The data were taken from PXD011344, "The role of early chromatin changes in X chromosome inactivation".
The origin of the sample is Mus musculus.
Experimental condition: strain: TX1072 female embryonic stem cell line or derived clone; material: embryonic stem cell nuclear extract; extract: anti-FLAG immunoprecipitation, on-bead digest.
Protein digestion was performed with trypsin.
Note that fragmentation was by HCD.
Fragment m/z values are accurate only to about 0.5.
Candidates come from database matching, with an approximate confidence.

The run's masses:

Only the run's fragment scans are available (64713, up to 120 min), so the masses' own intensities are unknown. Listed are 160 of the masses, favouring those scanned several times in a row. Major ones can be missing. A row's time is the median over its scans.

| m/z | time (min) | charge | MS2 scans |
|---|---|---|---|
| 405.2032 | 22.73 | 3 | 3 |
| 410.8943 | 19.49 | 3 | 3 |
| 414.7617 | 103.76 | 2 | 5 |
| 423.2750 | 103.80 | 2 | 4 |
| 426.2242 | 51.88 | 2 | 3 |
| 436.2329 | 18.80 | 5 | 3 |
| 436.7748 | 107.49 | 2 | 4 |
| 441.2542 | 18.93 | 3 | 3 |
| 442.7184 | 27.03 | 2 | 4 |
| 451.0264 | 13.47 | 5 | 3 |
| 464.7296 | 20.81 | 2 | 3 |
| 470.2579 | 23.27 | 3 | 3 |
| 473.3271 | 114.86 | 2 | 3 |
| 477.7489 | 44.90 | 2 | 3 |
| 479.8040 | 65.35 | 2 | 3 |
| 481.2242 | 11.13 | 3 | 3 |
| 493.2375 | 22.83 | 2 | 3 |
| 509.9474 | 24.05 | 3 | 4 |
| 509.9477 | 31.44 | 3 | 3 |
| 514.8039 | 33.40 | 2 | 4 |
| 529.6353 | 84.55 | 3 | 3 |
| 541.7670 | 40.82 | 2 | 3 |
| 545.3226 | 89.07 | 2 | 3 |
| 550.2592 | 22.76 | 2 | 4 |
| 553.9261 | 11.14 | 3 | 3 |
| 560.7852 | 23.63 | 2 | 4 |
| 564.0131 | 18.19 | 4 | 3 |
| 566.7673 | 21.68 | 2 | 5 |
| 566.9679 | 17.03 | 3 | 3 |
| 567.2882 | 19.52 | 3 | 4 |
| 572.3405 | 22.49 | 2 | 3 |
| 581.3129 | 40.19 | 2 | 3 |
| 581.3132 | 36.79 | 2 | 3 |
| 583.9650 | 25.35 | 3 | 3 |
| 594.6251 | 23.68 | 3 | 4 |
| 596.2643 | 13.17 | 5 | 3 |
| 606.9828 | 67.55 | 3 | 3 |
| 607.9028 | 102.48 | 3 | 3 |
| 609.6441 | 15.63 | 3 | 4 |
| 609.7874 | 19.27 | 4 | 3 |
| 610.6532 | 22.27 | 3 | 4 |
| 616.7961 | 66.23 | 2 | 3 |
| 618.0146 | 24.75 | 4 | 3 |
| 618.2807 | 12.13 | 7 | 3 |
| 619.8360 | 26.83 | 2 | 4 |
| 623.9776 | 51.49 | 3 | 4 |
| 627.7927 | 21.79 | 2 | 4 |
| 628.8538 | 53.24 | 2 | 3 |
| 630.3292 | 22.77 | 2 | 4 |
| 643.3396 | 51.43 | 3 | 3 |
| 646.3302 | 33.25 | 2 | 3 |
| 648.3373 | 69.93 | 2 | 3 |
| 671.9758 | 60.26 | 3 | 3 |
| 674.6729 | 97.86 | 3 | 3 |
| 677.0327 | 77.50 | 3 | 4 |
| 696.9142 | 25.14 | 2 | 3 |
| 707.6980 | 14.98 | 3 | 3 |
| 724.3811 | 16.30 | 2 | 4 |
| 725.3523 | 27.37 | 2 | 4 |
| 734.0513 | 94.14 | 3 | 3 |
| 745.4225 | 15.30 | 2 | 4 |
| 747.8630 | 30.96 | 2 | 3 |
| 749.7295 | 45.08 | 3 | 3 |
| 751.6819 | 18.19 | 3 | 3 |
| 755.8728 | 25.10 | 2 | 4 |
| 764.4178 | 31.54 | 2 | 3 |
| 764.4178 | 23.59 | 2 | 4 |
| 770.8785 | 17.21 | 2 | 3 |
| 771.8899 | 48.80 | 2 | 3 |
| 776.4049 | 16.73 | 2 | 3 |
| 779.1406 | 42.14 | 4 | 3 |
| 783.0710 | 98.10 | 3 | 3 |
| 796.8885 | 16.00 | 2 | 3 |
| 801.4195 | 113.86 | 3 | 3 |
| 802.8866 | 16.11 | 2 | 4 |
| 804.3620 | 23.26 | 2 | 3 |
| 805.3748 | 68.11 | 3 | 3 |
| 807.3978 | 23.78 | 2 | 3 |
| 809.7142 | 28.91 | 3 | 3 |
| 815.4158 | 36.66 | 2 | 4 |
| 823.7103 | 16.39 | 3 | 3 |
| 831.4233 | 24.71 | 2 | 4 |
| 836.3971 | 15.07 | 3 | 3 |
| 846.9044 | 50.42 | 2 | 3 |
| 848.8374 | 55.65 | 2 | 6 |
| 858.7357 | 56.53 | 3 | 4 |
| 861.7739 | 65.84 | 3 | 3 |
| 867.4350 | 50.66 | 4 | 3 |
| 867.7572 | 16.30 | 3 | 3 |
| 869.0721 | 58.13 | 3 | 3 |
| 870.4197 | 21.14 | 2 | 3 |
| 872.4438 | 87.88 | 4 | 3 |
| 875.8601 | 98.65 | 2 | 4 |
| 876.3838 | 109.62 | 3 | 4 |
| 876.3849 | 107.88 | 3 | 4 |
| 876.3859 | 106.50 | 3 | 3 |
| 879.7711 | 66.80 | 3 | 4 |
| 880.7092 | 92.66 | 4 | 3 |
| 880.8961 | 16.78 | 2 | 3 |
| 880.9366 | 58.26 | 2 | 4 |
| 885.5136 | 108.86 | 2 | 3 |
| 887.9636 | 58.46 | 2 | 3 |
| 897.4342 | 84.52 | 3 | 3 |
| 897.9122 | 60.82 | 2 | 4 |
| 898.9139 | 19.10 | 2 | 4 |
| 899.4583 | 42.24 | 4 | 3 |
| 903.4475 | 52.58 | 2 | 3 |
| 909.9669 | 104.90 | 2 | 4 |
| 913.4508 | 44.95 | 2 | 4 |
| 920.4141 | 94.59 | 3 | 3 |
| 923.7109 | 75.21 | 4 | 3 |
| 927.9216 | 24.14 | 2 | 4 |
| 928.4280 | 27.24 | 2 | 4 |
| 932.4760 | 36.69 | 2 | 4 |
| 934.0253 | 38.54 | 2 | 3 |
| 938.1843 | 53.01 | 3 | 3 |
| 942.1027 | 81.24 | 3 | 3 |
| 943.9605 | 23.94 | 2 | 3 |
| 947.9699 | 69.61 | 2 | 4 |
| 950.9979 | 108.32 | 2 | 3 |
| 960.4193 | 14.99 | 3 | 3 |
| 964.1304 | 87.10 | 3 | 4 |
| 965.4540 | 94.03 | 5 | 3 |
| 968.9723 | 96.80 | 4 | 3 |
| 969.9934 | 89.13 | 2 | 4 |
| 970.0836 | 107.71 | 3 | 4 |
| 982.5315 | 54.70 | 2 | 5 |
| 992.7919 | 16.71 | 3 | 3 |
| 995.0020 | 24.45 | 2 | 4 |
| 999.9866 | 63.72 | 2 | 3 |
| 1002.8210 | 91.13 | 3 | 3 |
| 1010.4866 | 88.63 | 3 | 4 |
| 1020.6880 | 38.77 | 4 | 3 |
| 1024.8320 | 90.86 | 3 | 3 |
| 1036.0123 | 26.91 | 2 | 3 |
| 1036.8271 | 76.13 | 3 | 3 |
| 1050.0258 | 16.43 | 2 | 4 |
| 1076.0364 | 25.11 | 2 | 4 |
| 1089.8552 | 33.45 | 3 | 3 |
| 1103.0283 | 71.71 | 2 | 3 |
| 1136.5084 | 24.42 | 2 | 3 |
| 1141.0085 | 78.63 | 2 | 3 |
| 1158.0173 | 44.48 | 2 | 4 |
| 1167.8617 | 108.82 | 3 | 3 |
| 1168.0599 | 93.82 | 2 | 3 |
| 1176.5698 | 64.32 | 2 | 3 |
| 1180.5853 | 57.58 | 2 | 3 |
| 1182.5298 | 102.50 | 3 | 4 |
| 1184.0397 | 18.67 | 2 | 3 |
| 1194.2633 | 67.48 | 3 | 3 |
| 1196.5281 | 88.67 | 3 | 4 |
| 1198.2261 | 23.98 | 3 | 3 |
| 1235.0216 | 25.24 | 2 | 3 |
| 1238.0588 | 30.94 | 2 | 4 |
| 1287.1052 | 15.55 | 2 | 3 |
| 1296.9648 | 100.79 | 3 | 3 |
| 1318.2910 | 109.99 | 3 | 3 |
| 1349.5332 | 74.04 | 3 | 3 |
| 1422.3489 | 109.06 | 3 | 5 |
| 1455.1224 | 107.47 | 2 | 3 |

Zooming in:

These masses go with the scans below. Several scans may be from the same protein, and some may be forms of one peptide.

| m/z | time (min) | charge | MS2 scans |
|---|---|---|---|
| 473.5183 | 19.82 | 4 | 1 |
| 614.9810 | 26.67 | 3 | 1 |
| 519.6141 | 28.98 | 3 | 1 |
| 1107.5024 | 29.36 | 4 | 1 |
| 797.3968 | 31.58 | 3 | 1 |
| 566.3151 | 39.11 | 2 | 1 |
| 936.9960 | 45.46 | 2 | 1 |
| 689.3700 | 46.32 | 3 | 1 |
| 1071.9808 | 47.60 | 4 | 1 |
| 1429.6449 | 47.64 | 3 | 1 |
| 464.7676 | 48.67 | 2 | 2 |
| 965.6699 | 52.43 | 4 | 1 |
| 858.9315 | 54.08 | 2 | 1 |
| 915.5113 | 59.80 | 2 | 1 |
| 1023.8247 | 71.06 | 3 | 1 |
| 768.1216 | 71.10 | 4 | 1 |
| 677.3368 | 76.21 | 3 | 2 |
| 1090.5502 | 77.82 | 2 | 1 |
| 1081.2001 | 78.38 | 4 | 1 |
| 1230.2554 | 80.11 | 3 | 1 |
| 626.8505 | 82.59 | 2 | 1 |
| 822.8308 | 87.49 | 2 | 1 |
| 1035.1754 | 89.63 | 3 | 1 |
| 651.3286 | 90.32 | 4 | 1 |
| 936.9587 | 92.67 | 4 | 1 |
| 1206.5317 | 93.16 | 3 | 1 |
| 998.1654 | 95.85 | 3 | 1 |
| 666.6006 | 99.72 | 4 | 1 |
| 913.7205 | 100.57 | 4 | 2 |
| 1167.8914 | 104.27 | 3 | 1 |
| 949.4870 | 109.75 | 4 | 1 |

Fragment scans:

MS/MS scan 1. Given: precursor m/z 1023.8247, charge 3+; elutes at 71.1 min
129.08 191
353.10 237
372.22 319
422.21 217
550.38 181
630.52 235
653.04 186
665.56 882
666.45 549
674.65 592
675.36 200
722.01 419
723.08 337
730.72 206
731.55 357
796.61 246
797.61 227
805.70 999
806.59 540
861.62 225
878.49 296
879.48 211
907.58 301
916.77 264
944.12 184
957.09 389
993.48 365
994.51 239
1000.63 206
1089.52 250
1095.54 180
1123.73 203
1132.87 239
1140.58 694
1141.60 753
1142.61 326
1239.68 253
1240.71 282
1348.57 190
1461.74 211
Proposed sequence: KGDVVHCWYTGTLPDGTVFDTNIQTSSK (90%)
Source protein: Peptidyl-prolyl cis-trans isomerase FKBP3 (Fkbp3, Q62446)
Labelled peaks: 129.08 is y1-18, 422.21 is y4, 550.38 is y5, 674.65 is b12^2, 730.72 is b13^2, 796.61 is y15-18^2, 805.70 is y15^2, 878.49 is y8, 879.48 is y8+i, 993.48 is y9, 994.51 is y9+i, 1140.58 is y10, 1239.68 is y11

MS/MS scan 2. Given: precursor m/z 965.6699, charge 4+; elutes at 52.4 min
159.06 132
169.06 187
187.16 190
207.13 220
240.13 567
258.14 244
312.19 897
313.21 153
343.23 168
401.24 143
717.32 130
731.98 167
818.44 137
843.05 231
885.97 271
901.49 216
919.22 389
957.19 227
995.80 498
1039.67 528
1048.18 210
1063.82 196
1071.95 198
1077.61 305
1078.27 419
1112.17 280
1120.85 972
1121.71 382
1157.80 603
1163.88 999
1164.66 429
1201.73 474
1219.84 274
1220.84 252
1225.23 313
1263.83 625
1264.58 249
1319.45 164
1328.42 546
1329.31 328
Proposed sequence: VSALEEDMDDVESSEEEEEEDEKLERVPSPDHR isolated at M+1 (75%)
Source protein: Pre-mRNA-splicing factor 38A (Prpf38a, Q4FK66), if the peptide is right
Labelled peaks: 159.06 is a2, 169.06 is b2-18, 187.16 is b2, 240.13 is b3-18, 258.14 is b3, 312.19 is y2, 343.23 is a4, 731.98 is y12^2, 843.05 is y21^3, 885.97 is y22^3, 957.19 is y24^3, 995.80 is y25^3, 1112.17 is y18^2, 1120.85 is y28^3, 1163.88 is y29^3, 1219.84 is y20^2, 1225.23 is y31^3, 1263.83 is y21^2 or b22^2, 1328.42 is y22^2

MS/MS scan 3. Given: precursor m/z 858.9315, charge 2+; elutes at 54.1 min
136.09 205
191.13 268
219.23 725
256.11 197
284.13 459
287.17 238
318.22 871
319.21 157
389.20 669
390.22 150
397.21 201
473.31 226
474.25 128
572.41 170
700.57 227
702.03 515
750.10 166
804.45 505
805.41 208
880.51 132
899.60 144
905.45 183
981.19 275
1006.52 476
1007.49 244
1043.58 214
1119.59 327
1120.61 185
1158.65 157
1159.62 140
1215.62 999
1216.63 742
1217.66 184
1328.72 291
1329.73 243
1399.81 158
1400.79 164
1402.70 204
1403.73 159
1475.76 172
Proposed sequence: SGGIPWITTPSSSNGQK (90%)
Source protein: Rho GTPase-activating protein 42 (Arhgap42, B2RQE8)
Labelled peaks: 287.17 is a4, 702.03 is y13^2, 804.45 is y8, 805.41 is y8+i, 905.45 is y9, 1006.52 is y10, 1007.49 is y10+i, 1119.59 is y11, 1120.61 is y11+i, 1402.70 is y13, 1403.73 is y13+i

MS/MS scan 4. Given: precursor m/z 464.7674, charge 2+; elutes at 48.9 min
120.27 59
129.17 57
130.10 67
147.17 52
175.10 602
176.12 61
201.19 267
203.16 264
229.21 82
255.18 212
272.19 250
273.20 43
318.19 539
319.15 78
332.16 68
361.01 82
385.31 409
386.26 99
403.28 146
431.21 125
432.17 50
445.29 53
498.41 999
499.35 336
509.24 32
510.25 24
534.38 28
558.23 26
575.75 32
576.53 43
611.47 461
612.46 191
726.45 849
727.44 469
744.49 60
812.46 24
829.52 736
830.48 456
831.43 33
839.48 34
Proposed sequence: VCDIILPR (99%)
Source protein: Pre-mRNA-splicing factor 38A (Prpf38a, Q4FK66)
Labelled peaks: 175.10 is a2 or y1, 203.16 is b2, 255.18 is y2-17, 272.19 is y2, 318.19 is b3, 385.31 is y3, 386.26 is y3+i, 403.28 is a4, 431.21 is b4, 432.17 is b4+i, 498.41 is y4, 499.35 is y4+i, 611.47 is y5, 612.46 is y5+i, 726.45 is y6, 727.44 is y6+i, 812.46 is y7-17, 829.52 is y7, 830.48 is y7+i

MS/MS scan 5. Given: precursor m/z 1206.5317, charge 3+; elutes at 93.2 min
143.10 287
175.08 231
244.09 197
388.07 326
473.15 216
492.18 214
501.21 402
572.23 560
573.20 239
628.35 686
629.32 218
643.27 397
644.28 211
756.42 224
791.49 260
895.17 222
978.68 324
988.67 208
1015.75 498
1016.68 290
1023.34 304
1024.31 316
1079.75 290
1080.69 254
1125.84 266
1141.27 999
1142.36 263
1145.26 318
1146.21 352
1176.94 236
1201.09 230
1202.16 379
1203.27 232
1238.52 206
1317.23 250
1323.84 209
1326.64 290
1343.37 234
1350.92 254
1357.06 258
Proposed sequence: GIINEDDDNDDIMLAADHDLGDDENSVDVTMLK (60%)
Source protein: WD repeat and HMG-box DNA-binding protein 1 (Wdhd1, P59328), if the peptide is right
Labelled peaks: 143.10 is a2, 492.18 is y4, 978.68 is y18-18^2, 1023.34 is y19^2, 1079.75 is y20^2, 1145.26 is y21^2

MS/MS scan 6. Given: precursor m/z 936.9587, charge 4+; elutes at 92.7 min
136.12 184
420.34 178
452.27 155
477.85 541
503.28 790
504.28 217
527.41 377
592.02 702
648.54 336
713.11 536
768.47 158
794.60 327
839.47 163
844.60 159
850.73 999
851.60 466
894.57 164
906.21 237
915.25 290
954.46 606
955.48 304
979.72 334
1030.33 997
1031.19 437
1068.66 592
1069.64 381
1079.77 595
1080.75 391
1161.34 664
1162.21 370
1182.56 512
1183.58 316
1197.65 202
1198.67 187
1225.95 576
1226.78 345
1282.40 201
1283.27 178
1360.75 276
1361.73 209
Proposed sequence: SRGSDPPAADVEIEYVTEEPEIYEPNFIFFKR (99%)
Source protein: Splicing factor 3B subunit 2 (Sf3b2, Q3UJB0)
Labelled peaks: 136.12 is immonium Y, 420.34 is b9^2, 477.85 is b10^2, 503.28 is b5, 504.28 is b5+i, 527.41 is b11^2, 592.02 is b12^2, 648.54 is b13^2, 713.11 is b14^2, 768.47 is b8, 794.60 is b15^2, 839.47 is b9, 850.73 is y13^2, 894.57 is b17^2, 915.25 is y14^2, 954.46 is b10, 955.48 is b10+i, 979.72 is y15^2, 1030.33 is y16^2, 1068.66 is y8, 1069.64 is y8+i, 1079.77 is y17^2, 1161.34 is y18^2, 1182.56 is b12, 1183.58 is b12+i, 1197.65 is y9, 1198.67 is y9+i, 1225.95 is y19^2, 1282.40 is y20^2, 1360.75 is y10, 1361.73 is y10+i

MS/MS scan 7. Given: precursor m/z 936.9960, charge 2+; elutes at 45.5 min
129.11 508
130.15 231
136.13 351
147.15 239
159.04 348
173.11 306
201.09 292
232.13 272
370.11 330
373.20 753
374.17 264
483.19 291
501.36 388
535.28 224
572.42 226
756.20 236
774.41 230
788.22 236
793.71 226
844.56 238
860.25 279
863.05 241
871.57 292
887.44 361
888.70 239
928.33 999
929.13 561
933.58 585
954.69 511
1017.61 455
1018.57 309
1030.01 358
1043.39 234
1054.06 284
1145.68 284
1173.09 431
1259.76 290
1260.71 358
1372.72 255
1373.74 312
Proposed sequence: EGNSLLNQGFLQAKPEK (99%)
Source protein: Myb-related protein B (Mybl2, P48972)
Labelled peaks: 129.11 is y1-18, 147.15 is y1, 159.04 is a2, 370.11 is b4-18, 373.20 is y3, 374.17 is y3+i, 483.19 is b5-18, 501.36 is y4, 572.42 is y5, 928.33 is precursor-18^2, 1017.61 is y9, 1018.57 is y9+i, 1145.68 is y10, 1259.76 is y11, 1372.72 is b13 or y12

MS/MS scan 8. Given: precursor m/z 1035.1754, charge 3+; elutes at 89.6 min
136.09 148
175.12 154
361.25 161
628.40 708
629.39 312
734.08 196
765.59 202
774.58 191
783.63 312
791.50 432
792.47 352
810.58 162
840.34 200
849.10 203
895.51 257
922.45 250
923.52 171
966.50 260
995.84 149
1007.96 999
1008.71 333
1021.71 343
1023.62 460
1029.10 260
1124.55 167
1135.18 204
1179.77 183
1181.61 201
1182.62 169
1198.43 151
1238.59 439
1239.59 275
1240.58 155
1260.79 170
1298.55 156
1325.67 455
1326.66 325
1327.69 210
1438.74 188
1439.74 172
Proposed sequence: no confident match

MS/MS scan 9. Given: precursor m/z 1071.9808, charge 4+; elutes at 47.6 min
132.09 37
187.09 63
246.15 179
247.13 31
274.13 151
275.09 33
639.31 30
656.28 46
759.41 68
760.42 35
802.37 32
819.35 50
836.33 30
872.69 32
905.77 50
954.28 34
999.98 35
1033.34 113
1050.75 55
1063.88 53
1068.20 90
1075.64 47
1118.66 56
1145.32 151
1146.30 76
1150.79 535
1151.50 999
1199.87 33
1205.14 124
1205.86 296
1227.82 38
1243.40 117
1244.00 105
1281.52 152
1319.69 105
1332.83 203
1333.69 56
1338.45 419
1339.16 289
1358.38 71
Proposed sequence: SWGNNNYPQQRPEPYYQQQYTQYGHNQRPPYGYY (90%)
Source protein: RNA guanine-N7 methyltransferase activating subunit (Ramac, Q9CQY2)
Labelled peaks: 246.15 is a2, 274.13 is b2, 656.28 is b6-17, 759.41 is y6, 760.42 is y6+i, 819.35 is b7-17, 836.33 is b7, 872.69 is y14^2, 1150.79 is y27^3, 1205.14 is y28^3, 1227.82 is y19^2, 1243.40 is y29^3

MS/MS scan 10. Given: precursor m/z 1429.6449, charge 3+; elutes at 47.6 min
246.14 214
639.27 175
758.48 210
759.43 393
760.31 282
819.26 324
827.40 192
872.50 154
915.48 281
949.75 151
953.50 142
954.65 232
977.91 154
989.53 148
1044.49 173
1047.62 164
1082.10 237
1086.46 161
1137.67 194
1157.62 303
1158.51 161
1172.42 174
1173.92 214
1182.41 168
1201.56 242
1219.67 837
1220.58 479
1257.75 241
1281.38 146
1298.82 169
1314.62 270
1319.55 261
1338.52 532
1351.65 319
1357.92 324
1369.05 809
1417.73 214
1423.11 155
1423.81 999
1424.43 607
Proposed sequence: SWGNNNYPQQRPEPYYQQQYTQYGHNQRPPYGYY isolated at M+2 (50%)
Source protein: RNA guanine-N7 methyltransferase activating subunit (Ramac, Q9CQY2), if the peptide is right
Labelled peaks: 246.14 is a2, 759.43 is y6, 872.50 is y14^2, 915.48 is y7, 1044.49 is b9-17, 1082.10 is y17^2, 1157.62 is y9, 1158.51 is y9+i, 1172.42 is b10-17, 1281.38 is y30^3, 1314.62 is b32^3, 1351.65 is y11, 1357.92 is y21^2, 1369.05 is b33^3, 1423.11 is precursor-18^3

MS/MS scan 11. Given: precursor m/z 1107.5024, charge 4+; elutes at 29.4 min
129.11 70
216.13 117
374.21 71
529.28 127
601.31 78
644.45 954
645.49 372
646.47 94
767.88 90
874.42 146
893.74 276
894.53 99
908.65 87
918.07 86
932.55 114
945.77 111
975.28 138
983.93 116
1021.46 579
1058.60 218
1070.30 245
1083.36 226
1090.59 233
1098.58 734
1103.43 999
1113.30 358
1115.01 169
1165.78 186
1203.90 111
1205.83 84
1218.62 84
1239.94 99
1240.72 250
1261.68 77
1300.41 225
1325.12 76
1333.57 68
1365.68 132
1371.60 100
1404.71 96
Proposed sequence: SQVEDAEDREDTVSEEKPESHNHGQNLFQSANSSDTPALK isolated at M+1 (15%) / SQVEDAEDR[+0.9840]EDTVSEEKPESHNHGQNLFQSANSSDTPALK (10%) / SQVEDAEDREDTVSEEKPESHNHGQ[+0.9840]NLFQSANSSDTPALK (5%) / SQVEDAEDREDTVSEEKPESHNHGQN[+0.9840]LFQSANSSDTPALK (5%)
Source protein: WD repeat and HMG-box DNA-binding protein 1 (Wdhd1, P59328), if the peptide is right
Labelled peaks (best match): 129.11 is y1-18, 216.13 is b2, 529.28 is y5, 644.45 is y6, 645.49 is y6+i, 874.42 is b8, 932.55 is y9, 945.77 is b25^3, 1021.46 is b27^3, 1070.30 is b28^3, 1083.36 is y20^2, 1090.59 is y11, 1113.30 is b29^3, 1165.78 is b31^3, 1203.90 is b32^3, 1218.62 is y12, 1239.94 is y23^2, 1261.68 is b34^3, 1325.12 is b23^2, 1333.57 is b36^3, 1365.68 is y13, 1371.60 is y37^3, 1404.71 is y38^3

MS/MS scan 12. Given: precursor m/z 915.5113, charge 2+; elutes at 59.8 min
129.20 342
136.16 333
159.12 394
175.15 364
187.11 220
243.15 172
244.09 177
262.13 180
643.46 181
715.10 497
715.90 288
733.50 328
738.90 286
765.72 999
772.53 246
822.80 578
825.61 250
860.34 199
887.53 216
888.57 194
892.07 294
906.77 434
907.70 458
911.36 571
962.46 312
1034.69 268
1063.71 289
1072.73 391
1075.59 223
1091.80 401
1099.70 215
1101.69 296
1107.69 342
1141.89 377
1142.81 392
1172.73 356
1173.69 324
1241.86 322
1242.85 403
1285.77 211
Proposed sequence: SVNPFLADVDKLKLDR (99%)
Source protein: Cytoskeleton-associated protein 5 (Ckap5, A2AGT5)
Labelled peaks: 159.12 is a2, 175.15 is y1, 187.11 is b2, 643.46 is y11^2, 765.72 is y13^2, 772.53 is y6, 822.80 is y14^2, 887.53 is y7, 906.77 is precursor-18^2, 1101.69 is y9, 1172.73 is y10, 1173.69 is y10+i, 1285.77 is y11

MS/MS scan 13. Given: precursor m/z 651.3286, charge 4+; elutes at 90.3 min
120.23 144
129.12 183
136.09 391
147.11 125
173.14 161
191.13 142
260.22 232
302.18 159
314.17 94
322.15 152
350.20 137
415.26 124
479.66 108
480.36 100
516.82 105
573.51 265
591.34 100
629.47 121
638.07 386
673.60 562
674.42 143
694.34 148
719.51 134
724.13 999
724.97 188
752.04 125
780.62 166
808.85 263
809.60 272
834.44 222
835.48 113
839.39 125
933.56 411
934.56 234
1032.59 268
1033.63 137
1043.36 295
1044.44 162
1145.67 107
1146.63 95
Proposed sequence: YWKEECFGLTAELVVDKAMELK (99%)
Source protein: Pre-mRNA-splicing factor 38A (Prpf38a, Q4FK66)
Labelled peaks: 120.23 is immonium F, 129.12 is y1-18, 136.09 is immonium Y, 147.11 is y1, 260.22 is y2, 322.15 is a2, 350.20 is b2, 516.82 is y9^2, 573.51 is y10^2, 591.34 is y5, 629.47 is b10^2 or y11-17^2, 638.07 is y11^2, 673.60 is y12^2, 719.51 is y6, 724.13 is y13^2, 752.04 is y20^3, 780.62 is y14^2, 808.85 is y15^2, 834.44 is y7, 839.39 is b6, 933.56 is y8, 934.56 is y8+i, 1032.59 is y9, 1033.63 is y9+i, 1043.36 is b8, 1044.44 is b8+i, 1145.67 is y10, 1146.63 is y10+i

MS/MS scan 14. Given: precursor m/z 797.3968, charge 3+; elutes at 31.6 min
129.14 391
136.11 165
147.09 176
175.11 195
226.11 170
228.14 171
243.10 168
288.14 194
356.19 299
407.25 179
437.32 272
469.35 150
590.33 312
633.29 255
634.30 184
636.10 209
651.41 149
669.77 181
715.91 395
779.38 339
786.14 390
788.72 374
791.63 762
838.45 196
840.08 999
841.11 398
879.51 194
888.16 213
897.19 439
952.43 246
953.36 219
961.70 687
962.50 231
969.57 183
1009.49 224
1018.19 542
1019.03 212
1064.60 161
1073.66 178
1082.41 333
Proposed sequence: LNQLENPPQRDEDHAPEFIK (99%)
Source protein: Actin-associated protein FAM107A (Fam107a, A0A5S8E879)
Labelled peaks: 129.14 is y1-18, 147.09 is y1, 228.14 is b2, 243.10 is y2-17, 356.19 is b3, 407.25 is y3, 469.35 is b4, 633.29 is y5, 669.77 is y11-18^2, 840.08 is y14^2, 879.51 is b15^2, 897.19 is y15^2, 952.43 is y16-18^2, 961.70 is y16^2, 1018.19 is y17^2, 1082.41 is y18^2

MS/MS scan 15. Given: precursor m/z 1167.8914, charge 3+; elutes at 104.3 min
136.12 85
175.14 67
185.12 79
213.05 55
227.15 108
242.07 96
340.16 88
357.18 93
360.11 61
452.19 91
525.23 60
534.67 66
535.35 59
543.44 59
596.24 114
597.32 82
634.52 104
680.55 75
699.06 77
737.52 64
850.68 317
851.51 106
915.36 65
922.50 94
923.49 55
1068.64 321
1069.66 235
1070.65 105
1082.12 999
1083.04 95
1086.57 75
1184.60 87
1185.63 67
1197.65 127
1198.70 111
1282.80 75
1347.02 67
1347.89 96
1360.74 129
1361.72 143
Against scan 6, the neutral mass is about 243.15 Da lighter. Shared peaks include scan 6's y8, y9, y10 and y13^2. Moved by the same mass: that scan's b8 to 525.23 (b6 here), b9 to 596.24 (b7 here).
Proposed sequence: GSDPPAADVEIEYVTEEPEIYEPNFIFFKR (90%)
Source protein: Splicing factor 3B subunit 2 (Sf3b2, Q3UJB0)
Labelled peaks: 136.12 is immonium Y, 175.14 is y1, 242.07 is b3-18, 340.16 is b4-17, 357.18 is b4, 525.23 is b6, 596.24 is b7, 597.32 is y4, 737.52 is y11^2, 850.68 is y13^2, 1068.64 is y8, 1069.66 is y8+i, 1197.65 is y9, 1198.70 is y9+i, 1347.02 is y21^2, 1360.74 is y10

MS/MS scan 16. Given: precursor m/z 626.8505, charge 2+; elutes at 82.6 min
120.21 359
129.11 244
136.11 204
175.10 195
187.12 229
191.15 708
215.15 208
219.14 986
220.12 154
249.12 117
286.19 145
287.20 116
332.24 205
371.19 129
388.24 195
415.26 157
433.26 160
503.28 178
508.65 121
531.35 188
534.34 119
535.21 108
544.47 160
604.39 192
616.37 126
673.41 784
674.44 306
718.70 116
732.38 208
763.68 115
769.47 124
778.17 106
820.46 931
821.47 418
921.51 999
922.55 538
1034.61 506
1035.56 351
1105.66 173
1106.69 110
Proposed sequence: FALTFGLDQIK (50%) / FALTFGLDQLK (50%)
Source protein: Cohesin subunit SA-1 (Stag1, Q9D3E6) (or a close relative)
Labelled peaks (best match): 129.11 is y1-18, 191.15 is a2, 219.14 is b2, 332.24 is b3, 371.19 is y3-17, 388.24 is y3, 415.26 is b4-18, 433.26 is b4, 503.28 is y4, 544.47 is y10-18^2, 616.37 is y5, 673.41 is y6, 674.44 is y6+i, 732.38 is b7-18, 820.46 is y7, 821.47 is y7+i, 921.51 is y8, 922.55 is y8+i, 1034.61 is y9, 1035.56 is y9+i, 1105.66 is y10

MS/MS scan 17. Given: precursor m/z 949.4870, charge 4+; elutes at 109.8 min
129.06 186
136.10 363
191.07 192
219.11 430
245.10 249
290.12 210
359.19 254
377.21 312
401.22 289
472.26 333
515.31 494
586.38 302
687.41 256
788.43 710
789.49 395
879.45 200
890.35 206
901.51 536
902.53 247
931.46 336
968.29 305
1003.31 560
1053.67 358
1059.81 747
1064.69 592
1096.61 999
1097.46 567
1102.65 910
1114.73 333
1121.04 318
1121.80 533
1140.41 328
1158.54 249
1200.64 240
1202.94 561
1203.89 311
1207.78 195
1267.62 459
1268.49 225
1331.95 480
Proposed sequence: FAASIQGLSEQEEYLCVQIKELEANVLTTAPDRK isolated at M+1 (50%) / FAASIQGLSEQEEYLCVQ[+0.9840]IKELEANVLTTAPDRK (15%) / FAASIQ[+0.9840]GLSEQEEYLCVQIKELEANVLTTAPDRK (10%) / FAASIQGLSEQ[+0.9840]EEYLCVQIKELEANVLTTAPDRK (5%)
Source protein: Structural maintenance of chromosomes protein 4 (Smc4, Q8CG47), if the peptide is right
Labelled peaks (best match): 129.06 is y1-18, 136.10 is immonium Y, 191.07 is a2, 219.11 is b2, 290.12 is b3, 359.19 is b4-18, 377.21 is b4, 401.22 is y3-17, 472.26 is b5-18, 515.31 is y4, 586.38 is y5, 687.41 is y6, 788.43 is y7 or b8, 901.51 is y8, 902.53 is y8+i, 1059.81 is y28^3, 1064.69 is y19^2, 1114.73 is y10, 1121.04 is y20^2, 1202.94 is y21^2, 1267.62 is y22^2, 1331.95 is y23^2

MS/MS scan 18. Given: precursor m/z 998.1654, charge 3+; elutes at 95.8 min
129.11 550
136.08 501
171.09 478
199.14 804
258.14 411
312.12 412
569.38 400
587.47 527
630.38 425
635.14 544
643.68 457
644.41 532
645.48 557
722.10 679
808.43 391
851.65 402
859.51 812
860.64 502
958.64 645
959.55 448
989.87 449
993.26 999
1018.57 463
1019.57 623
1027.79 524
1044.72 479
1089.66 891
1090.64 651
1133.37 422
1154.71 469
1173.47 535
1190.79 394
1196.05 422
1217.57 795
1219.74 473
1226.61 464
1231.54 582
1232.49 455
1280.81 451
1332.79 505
Proposed sequence: QESKDGEENVGLIVYNGAMVDVGSLLQK (90%)
Source protein: Cell division cycle and apoptosis regulator protein 1 (Ccar1, Q8CH18)
Labelled peaks: 129.11 is y1-18, 136.08 is immonium Y, 258.14 is b2, 587.47 is b11^2, 645.48 is y6, 859.51 is y8, 860.64 is y8+i, 958.64 is y9, 959.55 is y9+i, 1089.66 is y10, 1090.64 is y10+i, 1173.47 is b11, 1217.57 is y12

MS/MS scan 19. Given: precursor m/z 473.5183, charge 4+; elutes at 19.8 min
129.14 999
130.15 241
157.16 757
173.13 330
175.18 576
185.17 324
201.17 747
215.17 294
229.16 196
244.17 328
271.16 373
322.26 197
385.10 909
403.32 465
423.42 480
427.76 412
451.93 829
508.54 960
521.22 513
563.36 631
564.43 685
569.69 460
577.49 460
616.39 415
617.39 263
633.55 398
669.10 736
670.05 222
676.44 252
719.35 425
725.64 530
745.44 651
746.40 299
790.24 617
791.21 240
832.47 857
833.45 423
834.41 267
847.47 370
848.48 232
Proposed sequence: ALKEIAIHIGDRDNAVR (99%)
Source protein: Cytoskeleton-associated protein 5 (Ckap5, A2AGT5)
Labelled peaks: 175.18 is y1, 185.17 is b2, 385.10 is y10^3, 451.93 is y8^2, 508.54 is y9^2, 633.55 is y11^2, 669.10 is y12^2, 725.64 is y13^2, 790.24 is y14^2

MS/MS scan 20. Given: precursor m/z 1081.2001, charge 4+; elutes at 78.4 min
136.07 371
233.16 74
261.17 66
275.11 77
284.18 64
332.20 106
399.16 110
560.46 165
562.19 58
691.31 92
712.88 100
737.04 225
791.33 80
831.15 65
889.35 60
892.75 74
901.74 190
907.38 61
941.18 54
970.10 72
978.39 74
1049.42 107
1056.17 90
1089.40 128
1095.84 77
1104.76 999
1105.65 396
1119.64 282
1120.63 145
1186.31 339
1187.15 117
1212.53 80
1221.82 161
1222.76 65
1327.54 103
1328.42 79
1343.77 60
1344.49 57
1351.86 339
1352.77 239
Proposed sequence: unassigned

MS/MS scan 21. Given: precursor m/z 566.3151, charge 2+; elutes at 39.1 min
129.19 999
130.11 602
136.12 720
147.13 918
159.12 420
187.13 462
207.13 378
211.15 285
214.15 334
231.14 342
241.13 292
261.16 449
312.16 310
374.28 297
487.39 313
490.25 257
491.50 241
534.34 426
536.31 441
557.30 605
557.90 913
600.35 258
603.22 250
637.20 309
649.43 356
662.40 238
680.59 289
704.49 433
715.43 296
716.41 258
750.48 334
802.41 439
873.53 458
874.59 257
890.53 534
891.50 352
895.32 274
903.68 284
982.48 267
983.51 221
Proposed sequence: no confident match

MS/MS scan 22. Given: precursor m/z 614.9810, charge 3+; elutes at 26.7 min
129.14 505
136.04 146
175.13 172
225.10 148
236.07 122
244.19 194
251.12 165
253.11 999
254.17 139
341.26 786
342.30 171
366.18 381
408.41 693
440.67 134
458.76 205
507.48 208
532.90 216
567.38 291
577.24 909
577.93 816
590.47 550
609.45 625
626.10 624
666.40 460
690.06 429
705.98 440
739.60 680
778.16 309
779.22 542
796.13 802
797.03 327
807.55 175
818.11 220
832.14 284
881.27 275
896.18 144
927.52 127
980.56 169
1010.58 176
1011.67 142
Proposed sequence: DHLVNAYNHLFESKR (99%)
Source protein: Peptidyl-prolyl cis-trans isomerase FKBP3 (Fkbp3, Q62446)
Labelled peaks: 136.04 is immonium Y, 175.13 is y1, 225.10 is a2, 253.11 is b2, 366.18 is b3, 458.76 is y7^2, 532.90 is b9^2, 666.40 is y5, 690.06 is y11^2, 739.60 is y12^2, 779.22 is y6, 796.13 is y13^2, 927.52 is b8

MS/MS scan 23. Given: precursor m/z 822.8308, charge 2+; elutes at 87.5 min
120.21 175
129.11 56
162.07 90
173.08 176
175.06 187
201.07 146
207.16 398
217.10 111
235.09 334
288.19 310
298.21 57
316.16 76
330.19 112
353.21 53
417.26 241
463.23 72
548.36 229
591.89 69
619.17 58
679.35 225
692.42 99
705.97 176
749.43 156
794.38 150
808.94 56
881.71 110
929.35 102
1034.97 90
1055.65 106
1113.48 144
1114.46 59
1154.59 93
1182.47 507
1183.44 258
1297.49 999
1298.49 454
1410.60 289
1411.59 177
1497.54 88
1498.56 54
Proposed sequence: FSLDCPSCD[-18.0106]M[+15.9949]MELR (50%) / FSLDCPS[-18.0106]CDM[+15.9949]MELR (30%)
Source protein: Cell division cycle and apoptosis regulator protein 1 (Ccar1, Q8CH18)
Labelled peaks (best match): 175.06 is y1, 207.16 is a2, 217.10 is b2-18, 235.09 is b2, 288.19 is y2, 330.19 is b3-18, 417.26 is y3, 463.23 is b4, 548.36 is y4, 591.89 is y10^2, 705.97 is y12^2, 749.43 is y13^2, 1182.47 is y10, 1183.44 is y10+i, 1297.49 is y11, 1298.49 is y11+i, 1410.60 is y12, 1411.59 is y12+i, 1497.54 is y13, 1498.56 is y13+i

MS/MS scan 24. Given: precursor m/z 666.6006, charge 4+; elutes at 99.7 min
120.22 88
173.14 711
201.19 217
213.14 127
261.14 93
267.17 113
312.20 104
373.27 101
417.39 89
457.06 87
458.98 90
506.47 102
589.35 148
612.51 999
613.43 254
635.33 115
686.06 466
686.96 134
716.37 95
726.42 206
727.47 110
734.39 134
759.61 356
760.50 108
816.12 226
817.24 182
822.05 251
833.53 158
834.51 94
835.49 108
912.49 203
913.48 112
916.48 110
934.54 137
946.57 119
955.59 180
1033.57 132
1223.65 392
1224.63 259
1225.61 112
Proposed sequence: TVPAHVETVVLFFPDVWHCLPTR (99%)
Source protein: Cell division cycle and apoptosis regulator protein 1 (Ccar1, Q8CH18)
Labelled peaks: 120.22 is immonium F, 173.14 is a2, 201.19 is b2, 373.27 is y3, 457.06 is y7^2, 506.47 is y8^2 or b5, 589.35 is y5, 612.51 is y10^2, 686.06 is y11^2, 716.37 is b7-18, 726.42 is y6, 727.47 is y6+i, 734.39 is b7, 759.61 is y12^2, 816.12 is y13^2, 822.05 is y21^3, 835.49 is b8, 912.49 is y7, 913.48 is y7+i, 916.48 is b9-18, 934.54 is b9, 1033.57 is b10, 1223.65 is y10, 1224.63 is y10+i

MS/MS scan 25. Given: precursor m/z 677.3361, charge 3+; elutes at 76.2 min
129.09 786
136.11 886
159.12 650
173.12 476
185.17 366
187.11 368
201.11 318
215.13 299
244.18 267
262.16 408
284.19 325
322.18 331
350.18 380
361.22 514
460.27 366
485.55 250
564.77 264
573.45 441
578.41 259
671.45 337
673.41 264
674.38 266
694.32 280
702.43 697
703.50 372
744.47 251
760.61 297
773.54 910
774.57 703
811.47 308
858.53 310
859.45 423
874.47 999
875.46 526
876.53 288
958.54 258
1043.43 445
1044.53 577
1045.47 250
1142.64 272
Compared with scan 13, this peptide measures about 572.30 Da lighter. Shared peaks include that scan's b2 and b8. Moved by the same mass: that scan's y7 to 262.16 (y2 here), y8 to 361.22 (y3 here), y9 to 460.27 (y4 here), y10 to 573.45 (y5 here).
Proposed sequence: YWKEECFGLTAELVVDK (99%)
Source protein: Pre-mRNA-splicing factor 38A (Prpf38a, Q4FK66)
Labelled peaks: 129.09 is y1-18, 136.11 is immonium Y, 159.12 is immonium W, 244.18 is y2-18, 262.16 is y2, 322.18 is a2, 350.18 is b2, 361.22 is y3, 460.27 is y4, 573.45 is y5, 671.45 is precursor-18^3, 702.43 is y6, 703.50 is y6+i, 773.54 is y7, 874.47 is y8, 875.46 is y8+i, 1043.43 is b8, 1044.53 is y10, 1045.47 is y10+i

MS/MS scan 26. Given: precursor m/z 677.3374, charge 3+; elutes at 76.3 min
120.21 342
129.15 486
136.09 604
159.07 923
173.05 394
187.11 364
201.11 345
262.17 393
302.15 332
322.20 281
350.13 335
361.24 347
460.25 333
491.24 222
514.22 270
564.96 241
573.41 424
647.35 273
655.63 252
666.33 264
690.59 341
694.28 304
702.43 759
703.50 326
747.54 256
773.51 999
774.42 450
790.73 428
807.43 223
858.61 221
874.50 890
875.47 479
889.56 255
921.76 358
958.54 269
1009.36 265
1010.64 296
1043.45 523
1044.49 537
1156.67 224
Same precursor as scan 25 and at about the same time. Recurring here: scan 25's y2, y3, y4, y5, y6, y7, y8 and y10.
Proposed sequence: YWKEECFGLTAELVVDK (99%)
Source protein: Pre-mRNA-splicing factor 38A (Prpf38a, Q4FK66)
Labelled peaks: 120.21 is immonium F, 129.15 is y1-18, 136.09 is immonium Y, 159.07 is immonium W, 262.17 is y2, 322.20 is a2, 350.13 is b2, 361.24 is y3, 460.25 is y4, 573.41 is y5, 702.43 is y6, 703.50 is y6+i, 773.51 is y7, 774.42 is y7+i, 874.50 is y8, 875.47 is y8+i, 1043.45 is b8, 1044.49 is y10, 1156.67 is b9

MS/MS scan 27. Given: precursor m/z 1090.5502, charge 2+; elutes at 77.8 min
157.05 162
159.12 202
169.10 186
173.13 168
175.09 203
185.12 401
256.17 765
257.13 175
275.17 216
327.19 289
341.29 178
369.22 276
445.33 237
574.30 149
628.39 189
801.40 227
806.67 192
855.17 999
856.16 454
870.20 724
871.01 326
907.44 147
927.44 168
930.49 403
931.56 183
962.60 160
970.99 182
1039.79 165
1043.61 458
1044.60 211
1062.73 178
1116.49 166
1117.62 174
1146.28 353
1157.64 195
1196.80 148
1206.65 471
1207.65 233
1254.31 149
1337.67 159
Proposed sequence: ALALANSDSMYIENLEAVQK (99%)
Source protein: Steroid hormone receptor ERR2 (Esrrb, Q61539)
Labelled peaks: 157.05 is a2, 185.12 is b2, 256.17 is b3, 275.17 is y2, 341.29 is a4, 369.22 is b4, 445.33 is y4, 574.30 is y5, 801.40 is y7, 930.49 is y8, 931.56 is y8+i, 1043.61 is y9, 1044.60 is y9+i, 1206.65 is y10, 1207.65 is y10+i, 1337.67 is y11

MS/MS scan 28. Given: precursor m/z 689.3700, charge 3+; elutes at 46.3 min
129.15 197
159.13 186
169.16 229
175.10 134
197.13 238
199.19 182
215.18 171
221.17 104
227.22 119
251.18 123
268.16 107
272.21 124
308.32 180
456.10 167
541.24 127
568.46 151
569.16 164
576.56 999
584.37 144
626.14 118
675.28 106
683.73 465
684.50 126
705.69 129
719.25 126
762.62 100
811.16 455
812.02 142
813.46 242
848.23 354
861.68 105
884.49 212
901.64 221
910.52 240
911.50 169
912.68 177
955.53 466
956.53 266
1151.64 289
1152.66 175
Proposed sequence: ELEEEWVKLPTGAPKPSR (99%)
Source protein: Cytoskeleton-associated protein 5 (Ckap5, A2AGT5)
Labelled peaks: 159.13 is immonium W, 175.10 is y1, 215.18 is a2, 456.10 is y9^2, 576.56 is y11^2, 584.37 is y5, 626.14 is y12^2, 683.73 is precursor-18^3, 719.25 is y13^2, 813.46 is y8, 848.23 is y15^2, 910.52 is y9, 911.50 is y9+i, 912.68 is y16^2, 1151.64 is y11, 1152.66 is y11+i

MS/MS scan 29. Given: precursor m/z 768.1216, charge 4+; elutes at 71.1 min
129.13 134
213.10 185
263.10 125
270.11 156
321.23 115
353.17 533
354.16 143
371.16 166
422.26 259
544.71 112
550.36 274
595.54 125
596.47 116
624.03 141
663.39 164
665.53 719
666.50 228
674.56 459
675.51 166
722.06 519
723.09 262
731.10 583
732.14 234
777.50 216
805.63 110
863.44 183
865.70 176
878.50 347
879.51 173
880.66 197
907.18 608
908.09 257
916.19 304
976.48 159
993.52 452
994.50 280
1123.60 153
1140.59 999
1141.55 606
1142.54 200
Same neutral mass as scan 1, at another charge and at about the same time. Shared peaks include scan 1's b12^2, b13^2, y4, y5, y8, y9, y10 and y15^2.
Proposed sequence: KGDVVHCWYTGTLPDGTVFDTNIQTSSK (99%)
Source protein: Peptidyl-prolyl cis-trans isomerase FKBP3 (Fkbp3, Q62446)
Labelled peaks: 129.13 is y1-18, 321.23 is y3, 422.26 is y4, 544.71 is b9^2, 550.36 is y5, 595.54 is b10^2, 624.03 is b11^2, 663.39 is y6, 674.56 is b12^2, 731.10 is b13^2, 777.50 is y7, 805.63 is y15^2, 865.70 is b16^2, 878.50 is y8, 879.51 is y8+i, 907.18 is b17-18^2, 916.19 is b17^2, 976.48 is y9-17, 993.52 is y9, 994.50 is y9+i, 1123.60 is y10-17, 1140.59 is y10, 1141.55 is y10+i

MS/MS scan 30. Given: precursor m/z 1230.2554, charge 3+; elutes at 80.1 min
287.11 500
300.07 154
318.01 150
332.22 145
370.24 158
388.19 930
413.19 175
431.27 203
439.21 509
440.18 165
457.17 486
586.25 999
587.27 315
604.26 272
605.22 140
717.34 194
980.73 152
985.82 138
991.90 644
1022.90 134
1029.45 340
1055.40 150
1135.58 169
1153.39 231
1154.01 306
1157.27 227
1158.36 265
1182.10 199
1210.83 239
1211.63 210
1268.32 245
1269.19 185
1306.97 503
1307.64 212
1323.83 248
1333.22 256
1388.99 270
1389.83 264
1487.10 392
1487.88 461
Proposed sequence: [+42.0106]-MITSELPVLQDSTNETTAHSDAGSELEETEVKGK (90%)
Source protein: Cohesin subunit SA-1 (Stag1, Q9D3E6)
Labelled peaks: 287.11 is b2, 332.22 is y3, 370.24 is b3-18, 388.19 is b3, 413.19 is y4-18, 431.27 is y4, 457.17 is b4-18 or b8^2, 586.25 is b5-18, 587.27 is b5-18+i, 604.26 is b5, 605.22 is b5+i, 717.34 is b6, 991.90 is y28^3, 1029.45 is y29^3, 1157.27 is b21^2, 1210.83 is y23^2, 1268.32 is y24^2, 1388.99 is y26^2, 1487.10 is y28^2

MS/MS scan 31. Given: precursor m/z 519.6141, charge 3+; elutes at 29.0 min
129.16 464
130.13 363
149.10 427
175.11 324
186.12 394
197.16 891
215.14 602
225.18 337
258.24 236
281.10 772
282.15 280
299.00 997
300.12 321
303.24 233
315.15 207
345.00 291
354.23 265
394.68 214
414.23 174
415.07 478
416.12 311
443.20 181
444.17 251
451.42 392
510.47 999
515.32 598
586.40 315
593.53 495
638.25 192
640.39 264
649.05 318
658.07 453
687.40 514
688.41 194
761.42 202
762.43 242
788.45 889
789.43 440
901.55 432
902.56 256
Proposed sequence: ELEANVLTTAPDRK (99%)
Source protein: Structural maintenance of chromosomes protein 4 (Smc4, Q8CG47)
Labelled peaks: 129.16 is y1-18, 215.14 is a2, 225.18 is b2-18, 258.24 is y4^2, 303.24 is y2, 354.23 is b3-18, 394.68 is y7^2, 443.20 is b4, 451.42 is y8^2, 515.32 is y4, 586.40 is y5, 593.53 is y11^2, 638.25 is b6-18, 658.07 is y12^2, 687.40 is y6, 688.41 is y6+i, 788.45 is y7, 789.43 is y7+i, 901.55 is y8, 902.56 is y8+i

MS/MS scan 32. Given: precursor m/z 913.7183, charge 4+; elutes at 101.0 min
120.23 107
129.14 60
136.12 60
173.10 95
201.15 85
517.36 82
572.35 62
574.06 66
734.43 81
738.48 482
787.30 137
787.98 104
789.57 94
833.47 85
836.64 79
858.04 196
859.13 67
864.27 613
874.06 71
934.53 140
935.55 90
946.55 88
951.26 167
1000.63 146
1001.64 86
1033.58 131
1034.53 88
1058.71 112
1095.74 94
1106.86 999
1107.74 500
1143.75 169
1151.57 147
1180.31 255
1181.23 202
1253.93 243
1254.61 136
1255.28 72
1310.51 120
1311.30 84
Compared with scan 24, the neutral mass is about 988.47 Da heavier. Recurring here: scan 24's b2, b7, b9 and b10. Shifted by that mass, divided by the ion's charge: that scan's y7^2 to 951.26 (y15^2 here), y10^2 to 1106.86 (y18^2 here), y11^2 to 1180.31 (y19^2 here), y12^2 to 1253.93 (y20^2 here), y13^2 to 1310.51 (y21^2 here).
Proposed sequence: TVPAHVETVVLFFPDVWHCLPTRSEWETLSR (90%)
Source protein: Cell division cycle and apoptosis regulator protein 1 (Ccar1, Q8CH18)
Labelled peaks: 120.23 is immonium F, 173.10 is a2, 201.15 is b2, 517.36 is b10^2, 574.06 is b11^2, 734.43 is b7, 787.30 is y19^3, 789.57 is y13^2, 858.04 is y14^2, 874.06 is y21^3, 934.53 is b9, 935.55 is b9+i, 951.26 is y15^2, 1000.63 is y16^2, 1033.58 is b10, 1034.53 is b10+i, 1106.86 is y18^2, 1151.57 is y29^3, 1180.31 is y19^2, 1253.93 is y20^2, 1310.51 is y21^2

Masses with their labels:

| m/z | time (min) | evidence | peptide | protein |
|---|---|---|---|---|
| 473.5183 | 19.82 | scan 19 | ALKEIAIHIGDRDNAVR | Ckap5 |
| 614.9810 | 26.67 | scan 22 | DHLVNAYNHLFESKR | Fkbp3 |
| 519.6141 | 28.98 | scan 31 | ELEANVLTTAPDRK | Smc4 |
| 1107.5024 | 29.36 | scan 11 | SQVEDAEDREDTVSEEKPESHNHGQNLFQSANSSDTPALK isolated at M+1 (only a guess) | Wdhd1, if the peptide is right |
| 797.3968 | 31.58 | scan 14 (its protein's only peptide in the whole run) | LNQLENPPQRDEDHAPEFIK | Fam107a (rests on one peptide) |
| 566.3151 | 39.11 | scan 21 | unknown | - |
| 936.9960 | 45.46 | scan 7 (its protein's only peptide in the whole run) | EGNSLLNQGFLQAKPEK | Mybl2 (rests on one peptide) |
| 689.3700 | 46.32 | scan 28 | ELEEEWVKLPTGAPKPSR | Ckap5 |
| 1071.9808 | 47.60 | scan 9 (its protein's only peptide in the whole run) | SWGNNNYPQQRPEPYYQQQYTQYGHNQRPPYGYY | Ramac (rests on one peptide) |
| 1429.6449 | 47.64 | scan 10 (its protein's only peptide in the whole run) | SWGNNNYPQQRPEPYYQQQYTQYGHNQRPPYGYY isolated at M+2 (uncertain) | Ramac, if the peptide is right (rests on one peptide) |
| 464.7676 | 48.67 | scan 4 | VCDIILPR | Prpf38a |
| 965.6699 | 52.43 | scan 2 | VSALEEDMDDVESSEEEEEEDEKLERVPSPDHR isolated at M+1 (uncertain) | Prpf38a, if the peptide is right |
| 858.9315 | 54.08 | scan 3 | SGGIPWITTPSSSNGQK | Arhgap42 |
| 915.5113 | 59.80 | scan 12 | SVNPFLADVDKLKLDR | Ckap5 |
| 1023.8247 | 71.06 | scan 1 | KGDVVHCWYTGTLPDGTVFDTNIQTSSK | Fkbp3 |
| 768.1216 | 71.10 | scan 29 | KGDVVHCWYTGTLPDGTVFDTNIQTSSK | Fkbp3 |
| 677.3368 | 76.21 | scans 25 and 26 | YWKEECFGLTAELVVDK | Prpf38a |
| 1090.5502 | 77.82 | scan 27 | ALALANSDSMYIENLEAVQK | Esrrb |
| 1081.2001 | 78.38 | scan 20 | unknown | - |
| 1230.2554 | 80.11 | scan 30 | [+42.0106]-MITSELPVLQDSTNETTAHSDAGSELEETEVKGK | Stag1 |
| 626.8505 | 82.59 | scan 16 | FALTFGLDQIK (I or L uncertain) | Stag1 (or a close relative) |
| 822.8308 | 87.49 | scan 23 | FSLDCPSCD[-18.0106]M[+15.9949]MELR (site uncertain) | Ccar1 |
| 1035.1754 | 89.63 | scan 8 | unknown | - |
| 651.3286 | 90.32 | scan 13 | YWKEECFGLTAELVVDKAMELK | Prpf38a |
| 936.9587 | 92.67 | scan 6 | SRGSDPPAADVEIEYVTEEPEIYEPNFIFFKR | Sf3b2 |
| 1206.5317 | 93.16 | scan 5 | GIINEDDDNDDIMLAADHDLGDDENSVDVTMLK (uncertain) | Wdhd1, if the peptide is right |
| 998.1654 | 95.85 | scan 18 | QESKDGEENVGLIVYNGAMVDVGSLLQK | Ccar1 |
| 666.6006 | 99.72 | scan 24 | TVPAHVETVVLFFPDVWHCLPTR | Ccar1 |
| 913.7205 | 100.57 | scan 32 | TVPAHVETVVLFFPDVWHCLPTRSEWETLSR | Ccar1 |
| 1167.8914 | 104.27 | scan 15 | GSDPPAADVEIEYVTEEPEIYEPNFIFFKR | Sf3b2 |
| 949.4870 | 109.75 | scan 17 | FAASIQGLSEQEEYLCVQIKELEANVLTTAPDRK isolated at M+1 (only a guess) | Smc4, if the peptide is right |

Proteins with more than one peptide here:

- Scans 1, 22 and 29: 2 peptides of Peptidyl-prolyl cis-trans isomerase FKBP3 (Fkbp3, Q62446). These scans cover residues 57-71 and 127-154 of its 224 residues.
- Scans 4, 13, 25 and 26: 3 peptides of Pre-mRNA-splicing factor 38A (Prpf38a, Q4FK66). These scans cover residues 34-55 and 157-164 of its 312 residues. Scan 2 may belong here too.
- Scans 6 and 15: 2 peptides of Splicing factor 3B subunit 2 (Sf3b2, Q3UJB0). These scans cover residues 340-371 of its 878 residues.
- Scans 12, 19 and 28: 3 peptides of Cytoskeleton-associated protein 5 (Ckap5, A2AGT5). These scans cover residues 213-230, 474-489 and 1367-1383 of its 2032 residues.
- Scans 16 and 30: 2 peptides of Cohesin subunit SA-1 (Stag1, Q9D3E6). These scans cover residues 1-34 and 959-969 of its 1258 residues. 1 of the peptides could also come from a close relative.
- Scans 18, 23, 24 and 32: 4 peptides of Cell division cycle and apoptosis regulator protein 1 (Ccar1, Q8CH18). These scans cover residues 366-379, 558-588 and 1009-1036 of its 1146 residues.